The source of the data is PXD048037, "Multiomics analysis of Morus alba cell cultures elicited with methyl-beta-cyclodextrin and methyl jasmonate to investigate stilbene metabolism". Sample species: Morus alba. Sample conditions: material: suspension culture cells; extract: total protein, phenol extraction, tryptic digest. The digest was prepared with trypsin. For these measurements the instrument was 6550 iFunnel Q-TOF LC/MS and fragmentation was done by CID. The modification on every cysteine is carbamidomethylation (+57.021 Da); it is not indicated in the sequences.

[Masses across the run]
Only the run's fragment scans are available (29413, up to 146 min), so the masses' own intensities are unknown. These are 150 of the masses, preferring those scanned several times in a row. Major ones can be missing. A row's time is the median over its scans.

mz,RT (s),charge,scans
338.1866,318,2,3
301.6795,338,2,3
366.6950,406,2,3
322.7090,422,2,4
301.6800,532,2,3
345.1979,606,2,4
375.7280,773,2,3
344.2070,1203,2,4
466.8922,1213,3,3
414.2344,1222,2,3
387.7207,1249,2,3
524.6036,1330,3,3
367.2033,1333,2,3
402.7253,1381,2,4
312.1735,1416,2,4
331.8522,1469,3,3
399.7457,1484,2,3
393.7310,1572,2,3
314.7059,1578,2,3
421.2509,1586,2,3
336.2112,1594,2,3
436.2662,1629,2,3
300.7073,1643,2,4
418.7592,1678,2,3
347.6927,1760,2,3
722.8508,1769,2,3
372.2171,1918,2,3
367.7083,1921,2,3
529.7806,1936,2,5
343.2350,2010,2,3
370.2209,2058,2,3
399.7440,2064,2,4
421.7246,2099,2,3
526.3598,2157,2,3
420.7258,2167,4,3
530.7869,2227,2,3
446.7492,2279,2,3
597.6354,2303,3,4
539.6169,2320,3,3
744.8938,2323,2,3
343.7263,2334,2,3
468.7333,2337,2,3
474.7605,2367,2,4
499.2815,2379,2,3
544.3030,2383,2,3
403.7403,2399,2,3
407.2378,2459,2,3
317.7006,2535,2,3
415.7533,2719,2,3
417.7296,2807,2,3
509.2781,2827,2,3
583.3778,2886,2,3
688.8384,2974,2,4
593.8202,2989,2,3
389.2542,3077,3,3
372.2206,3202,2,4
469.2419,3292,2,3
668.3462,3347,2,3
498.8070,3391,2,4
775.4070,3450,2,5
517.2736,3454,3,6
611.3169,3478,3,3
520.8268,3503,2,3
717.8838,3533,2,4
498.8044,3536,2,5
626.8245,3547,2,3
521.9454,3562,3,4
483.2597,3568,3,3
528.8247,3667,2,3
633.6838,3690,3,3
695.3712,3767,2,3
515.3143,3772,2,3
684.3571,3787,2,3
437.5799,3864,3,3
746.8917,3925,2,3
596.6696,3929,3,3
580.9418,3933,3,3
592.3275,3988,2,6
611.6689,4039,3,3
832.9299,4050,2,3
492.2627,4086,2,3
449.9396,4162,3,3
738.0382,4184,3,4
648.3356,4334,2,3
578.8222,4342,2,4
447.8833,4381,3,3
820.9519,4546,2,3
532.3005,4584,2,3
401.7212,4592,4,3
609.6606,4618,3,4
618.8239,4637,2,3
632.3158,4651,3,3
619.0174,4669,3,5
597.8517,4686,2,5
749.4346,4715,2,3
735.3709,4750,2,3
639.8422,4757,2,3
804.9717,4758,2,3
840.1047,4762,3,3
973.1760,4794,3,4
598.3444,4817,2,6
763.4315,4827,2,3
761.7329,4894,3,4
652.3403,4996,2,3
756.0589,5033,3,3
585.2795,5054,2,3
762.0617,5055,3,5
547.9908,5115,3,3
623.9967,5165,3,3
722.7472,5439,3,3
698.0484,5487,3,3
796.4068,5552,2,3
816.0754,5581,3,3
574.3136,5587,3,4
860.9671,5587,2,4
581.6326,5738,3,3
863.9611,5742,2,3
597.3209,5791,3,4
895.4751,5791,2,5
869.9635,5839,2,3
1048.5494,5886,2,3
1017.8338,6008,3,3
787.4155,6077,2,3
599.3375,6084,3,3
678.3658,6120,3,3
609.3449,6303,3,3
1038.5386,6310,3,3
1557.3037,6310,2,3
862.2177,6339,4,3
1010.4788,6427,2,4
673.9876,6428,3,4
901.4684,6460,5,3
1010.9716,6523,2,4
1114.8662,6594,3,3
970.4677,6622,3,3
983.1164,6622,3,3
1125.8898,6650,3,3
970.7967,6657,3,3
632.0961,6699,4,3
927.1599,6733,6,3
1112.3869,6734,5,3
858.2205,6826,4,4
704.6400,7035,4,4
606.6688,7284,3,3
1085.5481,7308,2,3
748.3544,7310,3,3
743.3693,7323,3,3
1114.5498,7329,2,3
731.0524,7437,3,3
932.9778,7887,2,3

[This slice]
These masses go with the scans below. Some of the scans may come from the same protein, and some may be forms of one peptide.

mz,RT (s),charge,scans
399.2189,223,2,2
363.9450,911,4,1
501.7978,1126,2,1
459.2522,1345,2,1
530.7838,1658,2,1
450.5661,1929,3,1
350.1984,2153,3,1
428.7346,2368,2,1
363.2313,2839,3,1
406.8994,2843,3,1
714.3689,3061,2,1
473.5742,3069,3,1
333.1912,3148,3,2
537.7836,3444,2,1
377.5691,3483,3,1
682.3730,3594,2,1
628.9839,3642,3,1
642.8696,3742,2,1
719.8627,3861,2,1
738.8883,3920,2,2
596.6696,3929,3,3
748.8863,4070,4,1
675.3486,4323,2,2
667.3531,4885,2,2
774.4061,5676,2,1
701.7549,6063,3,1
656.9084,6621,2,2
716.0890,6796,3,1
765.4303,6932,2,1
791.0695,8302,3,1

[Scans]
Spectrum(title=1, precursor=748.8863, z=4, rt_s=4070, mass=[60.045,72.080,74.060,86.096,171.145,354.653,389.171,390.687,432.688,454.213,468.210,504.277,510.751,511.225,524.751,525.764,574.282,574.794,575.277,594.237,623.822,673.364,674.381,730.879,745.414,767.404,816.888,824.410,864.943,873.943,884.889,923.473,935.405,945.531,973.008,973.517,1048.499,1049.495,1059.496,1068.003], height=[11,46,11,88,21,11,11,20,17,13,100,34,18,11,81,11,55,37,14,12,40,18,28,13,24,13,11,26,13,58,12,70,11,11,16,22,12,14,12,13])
Match: SMTHHNVGALVVVNSEEDKSIAGIVTER, 99%
From: CBS domain-containing protein CBSX3 (L484_022685, W9R5S5, Morus notabilis)
Annotated peaks:
- a1, 60.045
- immonium V, 72.080
- immonium T, 74.060
- immonium L/I, 86.096
- b6 2+, 354.653
- b8 2+, 432.688
- b9 2+, 468.210
- y4, 504.277
- b10 2+, 524.751
- b11 2+, 574.282
- b5, 594.237
- b12 2+, 623.822
- b13 2+, 673.364
- y6, 674.381
- y7, 745.414
- y14 2+, 767.404
- y15 2+, 824.410
- y16-H2O 2+, 864.943
- y16 2+, 873.943
- y17 2+, 923.473
- b9, 935.405
- y9, 945.531
- y18 2+, 973.008
- y18 2+ isotope, 973.517
- b10, 1048.499
- b10 isotope, 1049.495
- b20-NH3 2+, 1059.496
- b20 2+, 1068.003

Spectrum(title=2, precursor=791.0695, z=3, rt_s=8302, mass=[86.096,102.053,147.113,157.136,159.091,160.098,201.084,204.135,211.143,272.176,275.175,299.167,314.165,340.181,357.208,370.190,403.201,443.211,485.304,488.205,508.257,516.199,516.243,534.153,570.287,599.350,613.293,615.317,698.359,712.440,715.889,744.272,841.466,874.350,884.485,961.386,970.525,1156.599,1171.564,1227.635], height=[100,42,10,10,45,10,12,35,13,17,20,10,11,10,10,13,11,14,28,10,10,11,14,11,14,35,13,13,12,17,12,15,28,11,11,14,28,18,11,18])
Match: unidentified

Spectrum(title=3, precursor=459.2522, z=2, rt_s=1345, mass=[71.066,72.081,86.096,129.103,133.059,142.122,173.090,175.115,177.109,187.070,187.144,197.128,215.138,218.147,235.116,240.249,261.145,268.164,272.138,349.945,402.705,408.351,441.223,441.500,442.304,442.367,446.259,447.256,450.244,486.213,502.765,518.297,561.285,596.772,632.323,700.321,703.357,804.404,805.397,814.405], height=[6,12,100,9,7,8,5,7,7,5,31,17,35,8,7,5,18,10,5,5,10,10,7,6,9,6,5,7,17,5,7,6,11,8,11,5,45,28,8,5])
Match: ITAADVEAK, 99%
From: Dihydrolipoamide acetyltransferase component of pyruvate dehydrogenase complex (L484_016376, W9RW48, Morus notabilis)
Annotated peaks:
- immonium V, 72.081
- immonium L/I, 86.096
- int(TA), 173.090
- int(AD), 187.070
- a2, 187.144
- b2-H2O, 197.128
- b2, 215.138
- y2, 218.147
- b3-H2O, 268.164
- y5-H2O 2+, 272.138
- y8 2+, 402.705
- y4, 446.259
- parent-H2O 2+, 450.244
- y5, 561.285
- y6, 632.323
- y7, 703.357
- y8, 804.404

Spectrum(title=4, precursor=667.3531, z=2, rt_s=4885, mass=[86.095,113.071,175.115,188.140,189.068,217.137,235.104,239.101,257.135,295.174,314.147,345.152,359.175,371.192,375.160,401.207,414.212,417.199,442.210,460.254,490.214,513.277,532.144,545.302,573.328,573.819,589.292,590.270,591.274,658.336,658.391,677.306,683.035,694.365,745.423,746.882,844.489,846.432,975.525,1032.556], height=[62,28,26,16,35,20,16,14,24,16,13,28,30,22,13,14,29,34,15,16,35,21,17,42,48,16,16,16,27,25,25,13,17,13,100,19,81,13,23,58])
Match: GMIGMVSIGDVVR, 99%
From: CBS domain-containing protein CBSX3 (L484_022685, W9R5S5, Morus notabilis)
Annotated peaks:
- immonium L/I, 86.095
- b2, 189.068
- b4, 359.175
- int(GDVV), 371.192
- b5, 490.214
- y5, 545.302
- y11 2+, 573.328
- b6, 589.292
- parent-H2O 2+, 658.336
- y6, 658.391
- y7, 745.423
- y8, 844.489
- b9, 846.432
- y9, 975.525
- y10, 1032.556

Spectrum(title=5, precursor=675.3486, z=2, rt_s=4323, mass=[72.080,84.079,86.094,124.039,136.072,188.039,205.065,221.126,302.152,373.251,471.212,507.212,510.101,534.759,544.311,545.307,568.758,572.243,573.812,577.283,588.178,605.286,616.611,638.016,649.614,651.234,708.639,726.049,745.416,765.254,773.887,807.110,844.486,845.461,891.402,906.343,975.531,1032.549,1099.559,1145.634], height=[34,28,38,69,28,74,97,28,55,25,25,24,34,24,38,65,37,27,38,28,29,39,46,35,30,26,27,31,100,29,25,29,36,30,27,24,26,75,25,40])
Compared with scan 4, the neutral mass is about 15.99 Da heavier. Shared peaks include that scan's y5, y7, y8, y9 and y10. Moved by the same mass: that scan's b2 to 205.065, b6 to 605.286.
Match: GM[Oxidation]IGMVSIGDVVR, 99%
From: CBS domain-containing protein CBSX3 (L484_022685, W9R5S5, Morus notabilis)
Annotated peaks:
- immonium V, 72.080
- immonium L/I, 86.094
- b2, 205.065
- int(IGM), 302.152
- y3, 373.251
- y5, 545.307
- a6, 577.283
- b6, 605.286
- y7, 745.416
- y8, 844.486
- y9, 975.531
- y10, 1032.549
- y11, 1145.634

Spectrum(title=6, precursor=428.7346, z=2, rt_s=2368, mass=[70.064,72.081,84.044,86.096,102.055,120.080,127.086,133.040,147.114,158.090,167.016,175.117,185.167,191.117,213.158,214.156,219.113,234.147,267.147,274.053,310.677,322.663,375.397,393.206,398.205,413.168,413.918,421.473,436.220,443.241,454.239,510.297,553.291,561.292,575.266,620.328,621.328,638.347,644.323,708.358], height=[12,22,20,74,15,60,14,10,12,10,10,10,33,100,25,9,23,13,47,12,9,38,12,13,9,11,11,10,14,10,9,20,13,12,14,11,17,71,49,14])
Match: AFQLYSK, 95%
From: Oryzain alpha chain (L484_021896, W9SBZ5, Morus notabilis)
Annotated peaks:
- immonium Q-NH3, 84.044
- immonium L/I, 86.096
- immonium F, 120.080
- y1, 147.114
- a2, 191.117
- b2, 219.113
- y2, 234.147
- y5-H2O 2+, 310.677
- y6 2+, 393.206
- y4, 510.297
- y5-H2O, 620.328
- y5-NH3, 621.328
- y5, 638.347

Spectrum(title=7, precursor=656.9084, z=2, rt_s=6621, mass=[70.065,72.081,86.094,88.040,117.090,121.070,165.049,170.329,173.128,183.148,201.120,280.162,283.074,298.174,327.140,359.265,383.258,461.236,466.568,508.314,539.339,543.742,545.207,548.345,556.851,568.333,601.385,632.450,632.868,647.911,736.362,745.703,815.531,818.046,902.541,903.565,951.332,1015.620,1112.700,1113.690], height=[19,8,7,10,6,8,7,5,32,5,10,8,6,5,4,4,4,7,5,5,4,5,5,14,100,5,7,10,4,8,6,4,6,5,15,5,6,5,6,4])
Match: SLPLSTLIEVLK, 99%
From: Peptidase C14 caspase domain-containing protein (L484_019225, W9QR00, Morus notabilis)
Annotated peaks:
- immonium P, 70.065
- immonium V, 72.081
- immonium L/I, 86.094
- a2, 173.128
- b2, 201.120
- b3-H2O, 280.162
- b3, 298.174
- y3, 359.265
- y9 2+, 508.314
- y10-NH3 2+, 548.345
- y10 2+, 556.851
- y5, 601.385
- parent-H2O 2+, 647.911
- y7, 815.531
- y8, 902.541
- y9, 1015.620
- y10, 1112.700

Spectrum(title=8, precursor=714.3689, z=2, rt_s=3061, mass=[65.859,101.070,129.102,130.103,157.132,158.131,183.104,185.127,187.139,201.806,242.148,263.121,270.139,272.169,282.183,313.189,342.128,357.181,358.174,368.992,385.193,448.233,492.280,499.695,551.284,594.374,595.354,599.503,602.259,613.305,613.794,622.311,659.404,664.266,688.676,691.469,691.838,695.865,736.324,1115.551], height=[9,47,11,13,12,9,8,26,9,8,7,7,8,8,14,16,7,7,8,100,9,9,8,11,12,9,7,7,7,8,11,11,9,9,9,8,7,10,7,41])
Match: ALQPLAVAEGSEDK, 60%; or other, 40%
From: ATP-dependent Clp protease proteolytic subunit (L484_009738, W9QCW7, Morus notabilis), if the peptide is right
Annotated peaks:
- immonium Q, 101.070
- y1-H2O, 129.102
- a2, 157.132
- b2, 185.127
- int(AVA), 242.148
- b3, 313.189
- y12-H2O 2+, 613.305
- y12-NH3 2+, 613.794
- y12 2+, 622.311
- y6, 664.266
- y11, 1115.551

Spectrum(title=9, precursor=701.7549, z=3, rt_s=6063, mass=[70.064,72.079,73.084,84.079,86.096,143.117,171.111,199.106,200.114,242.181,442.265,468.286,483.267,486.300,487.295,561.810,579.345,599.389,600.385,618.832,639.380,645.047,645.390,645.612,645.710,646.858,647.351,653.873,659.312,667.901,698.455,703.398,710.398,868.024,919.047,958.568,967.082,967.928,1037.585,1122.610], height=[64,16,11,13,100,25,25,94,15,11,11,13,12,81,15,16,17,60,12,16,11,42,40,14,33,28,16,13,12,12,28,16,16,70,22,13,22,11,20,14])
Match: VAPTPLLKDELDIVIPTIR, 90%
From: UDP-arabinopyranose mutase (L484_007366, W9QXM6, Morus notabilis)
Annotated peaks:
- immonium P, 70.064
- immonium V, 72.079
- immonium L/I, 86.096
- a2, 143.117
- b2, 171.111
- int(PT), 199.106
- b9 2+, 468.286
- y4, 486.300
- b6, 579.345
- y5, 599.389
- y17 3+, 645.047
- b12 2+, 646.858
- y6, 698.455
- b13 2+, 703.398
- y15 2+, 868.024
- y17-NH3 2+, 958.568
- y17 2+, 967.082

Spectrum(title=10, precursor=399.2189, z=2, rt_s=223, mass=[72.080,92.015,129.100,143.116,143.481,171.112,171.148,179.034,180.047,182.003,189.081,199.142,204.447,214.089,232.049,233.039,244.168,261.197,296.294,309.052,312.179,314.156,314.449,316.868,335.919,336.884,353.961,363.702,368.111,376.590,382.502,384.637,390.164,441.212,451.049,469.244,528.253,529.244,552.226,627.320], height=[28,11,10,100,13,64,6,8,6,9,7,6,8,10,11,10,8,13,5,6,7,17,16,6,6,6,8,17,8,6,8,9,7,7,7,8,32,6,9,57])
Match: AVVSEHR, 99%
From: CBS domain-containing protein CBSX3 (L484_022685, W9R5S5, Morus notabilis)
Annotated peaks:
- immonium V, 72.080
- a2, 143.116
- b2, 171.112
- int(VV-CO), 171.148
- int(VV), 199.142
- y2, 312.179
- y6 2+, 363.702
- y3, 441.212
- y4, 528.253
- y5, 627.320

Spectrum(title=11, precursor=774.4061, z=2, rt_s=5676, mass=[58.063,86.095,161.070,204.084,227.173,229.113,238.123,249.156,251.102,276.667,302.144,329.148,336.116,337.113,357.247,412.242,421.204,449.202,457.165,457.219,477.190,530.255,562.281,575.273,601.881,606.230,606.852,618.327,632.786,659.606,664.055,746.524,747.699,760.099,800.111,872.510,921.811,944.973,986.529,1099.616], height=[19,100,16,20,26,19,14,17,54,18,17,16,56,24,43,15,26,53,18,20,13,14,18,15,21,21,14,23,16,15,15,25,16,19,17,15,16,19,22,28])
Match: DYGLIDGVIMNPLK, 90%
From: ATP-dependent Clp protease proteolytic subunit (L484_009738, W9QCW7, Morus notabilis)
Annotated peaks:
- immonium L/I, 86.095
- int(LI), 227.173
- a2, 251.102
- b3, 336.116
- y3, 357.247
- a4, 421.204
- b4, 449.202
- b5, 562.281
- y11 2+, 606.852
- y9, 986.529
- y10, 1099.616

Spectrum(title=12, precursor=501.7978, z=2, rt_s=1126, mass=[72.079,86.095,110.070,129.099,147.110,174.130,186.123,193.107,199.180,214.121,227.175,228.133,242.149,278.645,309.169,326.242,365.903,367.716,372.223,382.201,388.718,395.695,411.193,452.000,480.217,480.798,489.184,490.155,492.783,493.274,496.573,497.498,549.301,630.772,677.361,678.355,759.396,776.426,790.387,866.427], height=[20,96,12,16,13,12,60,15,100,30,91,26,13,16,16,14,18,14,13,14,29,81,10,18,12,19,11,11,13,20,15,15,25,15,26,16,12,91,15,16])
Match: unassigned

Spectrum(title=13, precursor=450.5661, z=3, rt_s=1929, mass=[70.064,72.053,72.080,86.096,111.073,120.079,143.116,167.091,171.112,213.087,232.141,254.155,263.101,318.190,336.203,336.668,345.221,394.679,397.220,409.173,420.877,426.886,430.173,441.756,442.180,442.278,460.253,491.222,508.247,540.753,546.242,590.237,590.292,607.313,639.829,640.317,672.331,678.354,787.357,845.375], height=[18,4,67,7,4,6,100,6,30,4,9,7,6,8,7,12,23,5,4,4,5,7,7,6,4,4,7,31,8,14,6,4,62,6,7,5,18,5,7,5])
Match: AVVVHGDPDDLGR, 99%
From: superoxide dismutase (L484_010230, W9RSS6, Morus notabilis)
Annotated peaks:
- immonium P, 70.064
- immonium V, 72.080
- immonium L/I, 86.096
- a2, 143.116
- b2, 171.112
- int(DP), 213.087
- y2, 232.141
- int(VVH), 336.203
- y6 2+, 336.668
- y3, 345.221
- y12 3+, 426.886
- y4, 460.253
- y9 2+, 491.222
- y10 2+, 540.753
- y11 2+, 590.292
- y12 2+, 639.829
- y6, 672.331
- b7, 678.354
- y7, 787.357

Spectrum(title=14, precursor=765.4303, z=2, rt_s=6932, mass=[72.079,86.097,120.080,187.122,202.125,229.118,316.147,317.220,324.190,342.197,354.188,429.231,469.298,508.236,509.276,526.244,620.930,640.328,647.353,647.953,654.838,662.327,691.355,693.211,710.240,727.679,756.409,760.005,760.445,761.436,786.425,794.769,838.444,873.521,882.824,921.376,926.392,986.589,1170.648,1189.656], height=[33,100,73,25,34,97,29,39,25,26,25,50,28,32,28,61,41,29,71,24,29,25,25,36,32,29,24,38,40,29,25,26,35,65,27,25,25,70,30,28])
Match: EVLSDILLGMAAGLK, 99%
From: EF-hand domain-containing protein (L484_003233, W9QG68, Morus notabilis)
Annotated peaks:
- immonium V, 72.079
- immonium L/I, 86.097
- b2, 229.118
- y3, 317.220
- b3-H2O, 324.190
- b3, 342.197
- b4, 429.231
- b5-H2O, 526.244
- y7, 647.353
- y8, 760.445
- y9, 873.521
- y10, 986.589
- y12-H2O, 1170.648

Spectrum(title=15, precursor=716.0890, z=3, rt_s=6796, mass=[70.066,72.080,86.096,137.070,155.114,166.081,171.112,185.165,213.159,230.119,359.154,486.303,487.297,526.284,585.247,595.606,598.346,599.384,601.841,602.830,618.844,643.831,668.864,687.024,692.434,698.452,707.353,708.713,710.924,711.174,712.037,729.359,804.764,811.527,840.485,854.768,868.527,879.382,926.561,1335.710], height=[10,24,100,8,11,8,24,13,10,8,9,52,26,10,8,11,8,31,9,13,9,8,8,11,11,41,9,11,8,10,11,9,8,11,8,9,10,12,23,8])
Match: VAPTPLLK[Carbamyl]DELDIVIPTIR, 40%; or other, 60%
From: UDP-arabinopyranose mutase (L484_007366, W9QXM6, Morus notabilis), if the peptide is right
Annotated peaks:
- immonium P, 70.066
- immonium V, 72.080
- immonium L/I, 86.096
- b2, 171.112
- int(IV-CO), 185.165
- int(IV), 213.159
- y4, 486.303
- y5, 599.384
- b11-H2O 2+, 601.841
- b7, 692.434
- y6, 698.452
- y7, 811.527
- y8, 926.561
- b12, 1335.710

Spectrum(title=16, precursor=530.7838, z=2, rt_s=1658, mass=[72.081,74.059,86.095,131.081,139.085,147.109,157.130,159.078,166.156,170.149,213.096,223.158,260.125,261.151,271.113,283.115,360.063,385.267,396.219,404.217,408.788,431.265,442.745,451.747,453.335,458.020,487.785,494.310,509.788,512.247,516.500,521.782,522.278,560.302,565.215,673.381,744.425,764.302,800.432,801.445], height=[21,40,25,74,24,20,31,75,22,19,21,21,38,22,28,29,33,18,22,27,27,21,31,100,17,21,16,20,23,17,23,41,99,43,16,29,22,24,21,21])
Match: SATGAIEGINK, 99%
From: Oryzain alpha chain (L484_021896, W9SBZ5, Morus notabilis)
Annotated peaks:
- immonium T, 74.059
- immonium L/I, 86.095
- a2, 131.081
- b2, 159.078
- b3, 260.125
- y2, 261.151
- y4, 431.265
- y9-H2O 2+, 442.745
- y9 2+, 451.747
- parent-H2O 2+, 521.782
- parent-NH3 2+, 522.278
- y5, 560.302
- y6, 673.381
- y7, 744.425
- y8, 801.445

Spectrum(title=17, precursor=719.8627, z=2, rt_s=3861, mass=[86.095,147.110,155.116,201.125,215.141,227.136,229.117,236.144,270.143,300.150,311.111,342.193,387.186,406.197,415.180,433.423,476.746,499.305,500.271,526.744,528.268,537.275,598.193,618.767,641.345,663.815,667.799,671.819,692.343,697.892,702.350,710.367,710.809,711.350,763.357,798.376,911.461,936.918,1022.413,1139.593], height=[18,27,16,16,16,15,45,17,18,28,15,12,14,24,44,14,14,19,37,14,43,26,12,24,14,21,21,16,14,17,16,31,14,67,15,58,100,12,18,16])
Match: LDADILSSSNTFR, 99%
From: Putative S-adenosylmethionine-dependent methyltransferase (L484_016217, W9SAB6, Morus notabilis)
Annotated peaks:
- immonium L/I, 86.095
- a2, 201.125
- b2, 229.117
- b3, 300.150
- a4, 387.186
- b4, 415.180
- a5, 500.271
- b5, 528.268
- y4, 537.275
- b6, 641.345
- b7-H2O, 710.367
- y6, 711.350
- y7, 798.376
- y8, 911.461

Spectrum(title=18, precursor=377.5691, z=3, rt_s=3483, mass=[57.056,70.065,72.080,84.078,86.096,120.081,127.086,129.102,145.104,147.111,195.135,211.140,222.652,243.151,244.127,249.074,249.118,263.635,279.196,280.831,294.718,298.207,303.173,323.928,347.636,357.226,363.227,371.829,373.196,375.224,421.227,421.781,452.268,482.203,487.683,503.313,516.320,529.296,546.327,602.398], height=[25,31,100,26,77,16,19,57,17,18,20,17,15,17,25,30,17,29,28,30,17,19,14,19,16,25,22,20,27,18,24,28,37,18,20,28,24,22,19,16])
Match: VKFPIK[Carbamyl]LDK, 85%; or other, 15%
From: Polyphenol oxidase (L484_012127, W9S222, Morus notabilis)
Annotated peaks:
- immonium P, 70.065
- immonium V, 72.080
- immonium L/I, 86.096
- immonium F, 120.081
- y1-H2O, 129.102
- y1, 147.111
- y2-H2O, 244.127
- b3-H2O, 357.226
- y3, 375.224
- y7 2+, 452.268
- y8 2+, 516.320
- y4-NH3, 529.296
- y4, 546.327

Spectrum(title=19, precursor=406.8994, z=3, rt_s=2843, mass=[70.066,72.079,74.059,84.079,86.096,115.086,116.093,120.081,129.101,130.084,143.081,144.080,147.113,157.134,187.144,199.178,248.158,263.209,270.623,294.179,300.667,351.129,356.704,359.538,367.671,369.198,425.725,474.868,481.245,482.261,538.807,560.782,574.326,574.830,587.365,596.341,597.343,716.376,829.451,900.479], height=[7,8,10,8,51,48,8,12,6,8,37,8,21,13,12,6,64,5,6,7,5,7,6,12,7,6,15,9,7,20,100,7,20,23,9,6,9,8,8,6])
Match: AALLRPFSDTK, 99%
From: 30S ribosomal protein S9 (L484_002751, W9QBL3, Morus notabilis)
Annotated peaks:
- immonium P, 70.066
- y1 2+, 74.059
- immonium K-NH3, 84.079
- immonium L/I, 86.096
- a2, 115.086
- immonium F, 120.081
- y1-H2O, 129.101
- b2, 143.081
- y1, 147.113
- y2, 248.158
- y9 3+, 359.538
- y7 2+, 425.725
- y8 2+, 482.261
- y9 2+, 538.807
- y10 2+, 574.326
- y10 2+ isotope, 574.830

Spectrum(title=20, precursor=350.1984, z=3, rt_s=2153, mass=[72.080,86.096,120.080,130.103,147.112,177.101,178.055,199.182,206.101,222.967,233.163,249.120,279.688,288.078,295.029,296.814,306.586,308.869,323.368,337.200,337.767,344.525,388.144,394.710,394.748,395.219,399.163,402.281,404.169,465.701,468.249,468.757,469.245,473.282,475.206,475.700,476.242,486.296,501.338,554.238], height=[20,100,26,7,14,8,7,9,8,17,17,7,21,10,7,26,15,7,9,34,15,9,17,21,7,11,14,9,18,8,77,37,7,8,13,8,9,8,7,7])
Match: LFDDGVVKR, 99%
From: Aldo-keto reductase family 4 member C10 (L484_016980, W9QG57, Morus notabilis)
Annotated peaks:
- immonium V, 72.080
- immonium L/I, 86.096
- immonium F, 120.080
- a2, 233.163
- y5 2+, 279.688
- y6 2+, 337.200
- parent-NH3 3+, 344.525
- y7 2+, 394.710
- y3, 402.281
- y8 2+, 468.249

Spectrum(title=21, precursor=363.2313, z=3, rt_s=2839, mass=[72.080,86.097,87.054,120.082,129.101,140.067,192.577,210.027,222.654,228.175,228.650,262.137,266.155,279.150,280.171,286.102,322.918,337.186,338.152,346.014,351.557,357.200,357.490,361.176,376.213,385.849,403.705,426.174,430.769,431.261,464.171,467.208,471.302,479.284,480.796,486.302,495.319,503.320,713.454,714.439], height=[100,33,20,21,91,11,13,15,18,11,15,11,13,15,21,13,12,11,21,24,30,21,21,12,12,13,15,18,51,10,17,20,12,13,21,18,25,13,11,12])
Match: VKFPIKLDK, 90%
From: Polyphenol oxidase (L484_012127, W9S222, Morus notabilis)
Annotated peaks:
- immonium V, 72.080
- immonium L/I, 86.097
- immonium F, 120.082
- y1-H2O, 129.101
- y2, 262.137
- y7 2+, 430.769
- b8 2+, 471.302
- y8-NH3 2+, 486.302
- y4, 503.320
- y6, 713.454

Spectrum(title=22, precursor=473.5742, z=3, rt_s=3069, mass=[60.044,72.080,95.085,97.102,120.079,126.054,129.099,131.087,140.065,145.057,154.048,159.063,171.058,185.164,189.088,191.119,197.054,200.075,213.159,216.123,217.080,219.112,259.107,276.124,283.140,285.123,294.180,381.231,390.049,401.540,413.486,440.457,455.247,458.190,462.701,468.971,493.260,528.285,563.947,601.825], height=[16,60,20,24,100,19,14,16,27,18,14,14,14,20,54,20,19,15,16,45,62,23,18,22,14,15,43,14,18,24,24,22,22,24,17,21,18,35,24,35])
Match: no confident match

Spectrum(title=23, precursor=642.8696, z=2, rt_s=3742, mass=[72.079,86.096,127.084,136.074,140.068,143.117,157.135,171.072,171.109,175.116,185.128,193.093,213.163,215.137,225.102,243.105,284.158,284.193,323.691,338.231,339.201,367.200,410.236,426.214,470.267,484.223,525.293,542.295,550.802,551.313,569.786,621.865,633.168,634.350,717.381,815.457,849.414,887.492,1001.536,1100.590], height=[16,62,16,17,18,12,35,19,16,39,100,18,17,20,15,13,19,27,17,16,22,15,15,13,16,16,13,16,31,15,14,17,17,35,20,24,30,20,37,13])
Match: IAVNGLDLNTVR, 90%
From: non-reducing end alpha-L-arabinofuranosidase (L484_027934, W9SI03, Morus notabilis)
Annotated peaks:
- immonium V, 72.079
- immonium L/I, 86.096
- int(AV-CO), 143.117
- a2, 157.135
- int(AV), 171.109
- y1, 175.116
- b2, 185.128
- b3, 284.193
- y10-NH3 2+, 542.295
- y10 2+, 550.802
- b6-NH3, 551.313
- parent-NH3 2+, 634.350
- y6, 717.381
- y8, 887.492
- y9, 1001.536
- y10, 1100.590

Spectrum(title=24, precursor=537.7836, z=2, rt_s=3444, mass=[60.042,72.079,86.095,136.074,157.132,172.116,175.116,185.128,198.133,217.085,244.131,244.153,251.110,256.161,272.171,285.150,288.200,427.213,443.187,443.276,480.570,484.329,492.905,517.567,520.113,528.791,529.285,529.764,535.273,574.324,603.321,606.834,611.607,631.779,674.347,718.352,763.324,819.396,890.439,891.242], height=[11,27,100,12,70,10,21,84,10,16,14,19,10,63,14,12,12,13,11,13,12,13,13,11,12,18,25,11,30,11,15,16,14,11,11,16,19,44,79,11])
Match: ALATDEWLR, 99%
From: NADH:ubiquinone reductase (non-electrogenic) (L484_002774, W9QEJ3, Morus notabilis)
Annotated peaks:
- immonium L/I, 86.095
- a2, 157.132
- y1, 175.116
- b2, 185.128
- b3, 256.161
- y2, 288.200
- y4, 603.321
- y5, 718.352
- y6, 819.396
- y7, 890.439

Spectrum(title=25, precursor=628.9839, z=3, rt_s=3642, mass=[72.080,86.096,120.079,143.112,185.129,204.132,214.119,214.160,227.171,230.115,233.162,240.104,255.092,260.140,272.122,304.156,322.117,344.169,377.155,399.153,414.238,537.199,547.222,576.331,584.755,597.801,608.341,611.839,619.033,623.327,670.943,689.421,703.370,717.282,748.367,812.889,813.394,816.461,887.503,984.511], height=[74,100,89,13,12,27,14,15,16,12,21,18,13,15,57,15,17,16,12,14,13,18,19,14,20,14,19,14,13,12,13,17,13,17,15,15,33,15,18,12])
Match: FLEDHPGGDEVLLSATGK, 90%
From: Putative cytochrome b5 isoform 2 (L484_021584, W9S5V6, Morus notabilis)
Annotated peaks:
- immonium V, 72.080
- immonium L/I, 86.096
- immonium F, 120.079
- y2, 204.132
- a2, 233.162
- y6, 576.331
- y7, 689.421
- y15 2+, 748.367
- y16 2+, 812.889

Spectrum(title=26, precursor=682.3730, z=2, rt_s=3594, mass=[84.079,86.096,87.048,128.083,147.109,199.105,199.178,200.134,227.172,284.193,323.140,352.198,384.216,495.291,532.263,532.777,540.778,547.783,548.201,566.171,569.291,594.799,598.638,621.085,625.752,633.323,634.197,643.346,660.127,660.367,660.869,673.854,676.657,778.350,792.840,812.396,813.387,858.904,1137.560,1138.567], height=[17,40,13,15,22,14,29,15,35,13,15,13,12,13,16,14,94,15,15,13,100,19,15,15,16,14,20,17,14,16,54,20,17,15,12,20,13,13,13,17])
Match: no peptide assigned

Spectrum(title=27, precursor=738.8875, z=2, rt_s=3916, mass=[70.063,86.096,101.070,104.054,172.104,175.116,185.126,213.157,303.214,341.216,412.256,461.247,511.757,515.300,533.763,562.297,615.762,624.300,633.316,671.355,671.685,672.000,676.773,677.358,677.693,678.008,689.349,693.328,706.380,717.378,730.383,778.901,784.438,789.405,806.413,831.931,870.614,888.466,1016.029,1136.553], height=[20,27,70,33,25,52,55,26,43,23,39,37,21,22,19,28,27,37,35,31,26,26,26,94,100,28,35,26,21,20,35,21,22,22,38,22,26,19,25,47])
Match: no peptide assigned

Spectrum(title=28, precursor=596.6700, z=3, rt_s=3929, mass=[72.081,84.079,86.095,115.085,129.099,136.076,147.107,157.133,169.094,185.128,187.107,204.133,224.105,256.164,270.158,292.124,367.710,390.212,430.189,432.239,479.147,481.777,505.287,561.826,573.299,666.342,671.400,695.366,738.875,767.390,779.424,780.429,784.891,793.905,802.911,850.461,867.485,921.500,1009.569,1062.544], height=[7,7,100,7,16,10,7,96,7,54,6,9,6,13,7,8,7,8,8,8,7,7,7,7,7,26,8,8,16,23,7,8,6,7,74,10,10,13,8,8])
Match: ANPLATVLSAATLLKSM[Oxidation]A, 55%; or other, 45%
From: 3-isopropylmalate dehydrogenase (L484_013481, W9QZF3, Morus notabilis), if the peptide is right
Annotated peaks:
- immonium V, 72.081
- immonium K-NH3, 84.079
- immonium L/I, 86.095
- y7 2+, 390.212
- y7, 779.424
- y8, 850.461
- b9, 867.485
- y9, 921.500

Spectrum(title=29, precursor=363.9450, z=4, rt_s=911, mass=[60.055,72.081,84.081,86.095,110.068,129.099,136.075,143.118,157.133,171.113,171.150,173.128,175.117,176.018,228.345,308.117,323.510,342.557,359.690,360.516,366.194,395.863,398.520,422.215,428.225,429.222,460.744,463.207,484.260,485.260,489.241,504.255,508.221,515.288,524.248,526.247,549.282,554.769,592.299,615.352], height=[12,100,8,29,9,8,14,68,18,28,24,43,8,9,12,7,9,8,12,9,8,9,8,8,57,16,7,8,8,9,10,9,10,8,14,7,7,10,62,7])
Match: AVVSEHRQELER, 60%; or other, 40%
From: CBS domain-containing protein CBSX3 (L484_022685, W9R5S5, Morus notabilis), if the peptide is right
Annotated peaks:
- immonium V, 72.081
- immonium L/I, 86.095
- a2, 143.118
- b2, 171.113
- y1, 175.117
- parent-NH3 4+, 359.690
- y8 3+, 366.194
- y10 3+, 428.225
- y7 2+, 484.260
- y9 2+, 592.299

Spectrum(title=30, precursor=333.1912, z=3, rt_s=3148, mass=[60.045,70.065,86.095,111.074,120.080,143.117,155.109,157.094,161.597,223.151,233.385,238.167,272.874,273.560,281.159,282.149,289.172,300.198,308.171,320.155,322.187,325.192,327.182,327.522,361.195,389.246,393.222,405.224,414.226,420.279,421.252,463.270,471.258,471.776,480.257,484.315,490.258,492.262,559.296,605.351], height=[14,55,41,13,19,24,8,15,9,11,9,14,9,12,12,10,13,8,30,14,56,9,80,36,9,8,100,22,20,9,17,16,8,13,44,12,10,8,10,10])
Match: GIHIPSAFR, 99%
From: Peptidase C14 caspase domain-containing protein (L484_019225, W9QR00, Morus notabilis)
Annotated peaks:
- immonium S, 60.045
- immonium P, 70.065
- immonium L/I, 86.095
- immonium F, 120.080
- a2, 143.117
- y2 2+, 161.597
- b3, 308.171
- y2, 322.187
- parent-H2O 3+, 327.182
- y3, 393.222
- y7-H2O 2+, 405.224
- y7 2+, 414.226
- b4, 421.252
- y4, 480.257
- y5-H2O, 559.296
- b6, 605.351

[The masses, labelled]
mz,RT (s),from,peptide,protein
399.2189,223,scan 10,AVVSEHR,CBS domain-containing protein CBSX3 (W9R5S5)
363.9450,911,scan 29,AVVSEHRQELER (uncertain),"CBS domain-containing protein CBSX3 (W9R5S5), if the peptide is right"
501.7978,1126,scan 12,unlabelled,-
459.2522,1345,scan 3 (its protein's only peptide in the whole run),ITAADVEAK,Dihydrolipoamide acetyltransferase component of pyruvate dehydrogenase complex (W9RW48) (rests on one peptide)
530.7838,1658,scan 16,SATGAIEGINK,Oryzain alpha chain (W9SBZ5)
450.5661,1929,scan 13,AVVVHGDPDDLGR,superoxide dismutase (W9RSS6)
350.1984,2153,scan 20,LFDDGVVKR,Aldo-keto reductase family 4 member C10 (W9QG57)
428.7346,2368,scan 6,AFQLYSK,Oryzain alpha chain (W9SBZ5)
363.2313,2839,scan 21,VKFPIKLDK,Polyphenol oxidase (W9S222)
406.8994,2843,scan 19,AALLRPFSDTK,30S ribosomal protein S9 (W9QBL3)
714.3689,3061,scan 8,ALQPLAVAEGSEDK (uncertain),"ATP-dependent Clp protease proteolytic subunit (W9QCW7), if the peptide is right"
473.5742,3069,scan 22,unlabelled,-
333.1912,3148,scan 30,GIHIPSAFR,Peptidase C14 caspase domain-containing protein (W9QR00)
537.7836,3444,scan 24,ALATDEWLR,NADH:ubiquinone reductase (non-electrogenic) (W9QEJ3)
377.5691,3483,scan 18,VKFPIK[Carbamyl]LDK,Polyphenol oxidase (W9S222)
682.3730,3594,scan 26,unlabelled,-
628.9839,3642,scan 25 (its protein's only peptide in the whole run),FLEDHPGGDEVLLSATGK,Putative cytochrome b5 isoform 2 (W9S5V6) (rests on one peptide)
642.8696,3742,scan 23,IAVNGLDLNTVR,non-reducing end alpha-L-arabinofuranosidase (W9SI03)
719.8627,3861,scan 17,LDADILSSSNTFR,Putative S-adenosylmethionine-dependent methyltransferase (W9SAB6)
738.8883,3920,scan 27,unlabelled,-
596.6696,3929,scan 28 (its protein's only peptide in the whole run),ANPLATVLSAATLLKSM[Oxidation]A (uncertain),"3-isopropylmalate dehydrogenase (W9QZF3), if the peptide is right (rests on one peptide)"
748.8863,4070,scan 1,SMTHHNVGALVVVNSEEDKSIAGIVTER,CBS domain-containing protein CBSX3 (W9R5S5)
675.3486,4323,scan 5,GM[Oxidation]IGMVSIGDVVR,CBS domain-containing protein CBSX3 (W9R5S5)
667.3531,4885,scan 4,GMIGMVSIGDVVR,CBS domain-containing protein CBSX3 (W9R5S5)
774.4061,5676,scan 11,DYGLIDGVIMNPLK,ATP-dependent Clp protease proteolytic subunit (W9QCW7)
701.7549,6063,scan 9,VAPTPLLKDELDIVIPTIR,UDP-arabinopyranose mutase (W9QXM6)
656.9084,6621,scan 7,SLPLSTLIEVLK,Peptidase C14 caspase domain-containing protein (W9QR00)
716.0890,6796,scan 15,VAPTPLLK[Carbamyl]DELDIVIPTIR (only a guess),"UDP-arabinopyranose mutase (W9QXM6), if the peptide is right"
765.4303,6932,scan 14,EVLSDILLGMAAGLK,EF-hand domain-containing protein (W9QG68)
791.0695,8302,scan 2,unlabelled,-

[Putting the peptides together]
- Scans 1, 4, 5 and 10: 3 peptides of CBS domain-containing protein CBSX3 (L484_022685, W9R5S5, Morus notabilis). These scans cover residues 86-113 and 172-191 of its 474 residues. Scan 29 may belong here too.
- Scans 6 and 16: 2 peptides of Oryzain alpha chain (L484_021896, W9SBZ5, Morus notabilis). These scans cover residues 143-153 and 256-262 of its 517 residues.
- Scans 7 and 30: 2 peptides of Peptidase C14 caspase domain-containing protein (L484_019225, W9QR00, Morus notabilis). These scans cover residues 185-193 and 231-242 of its 432 residues.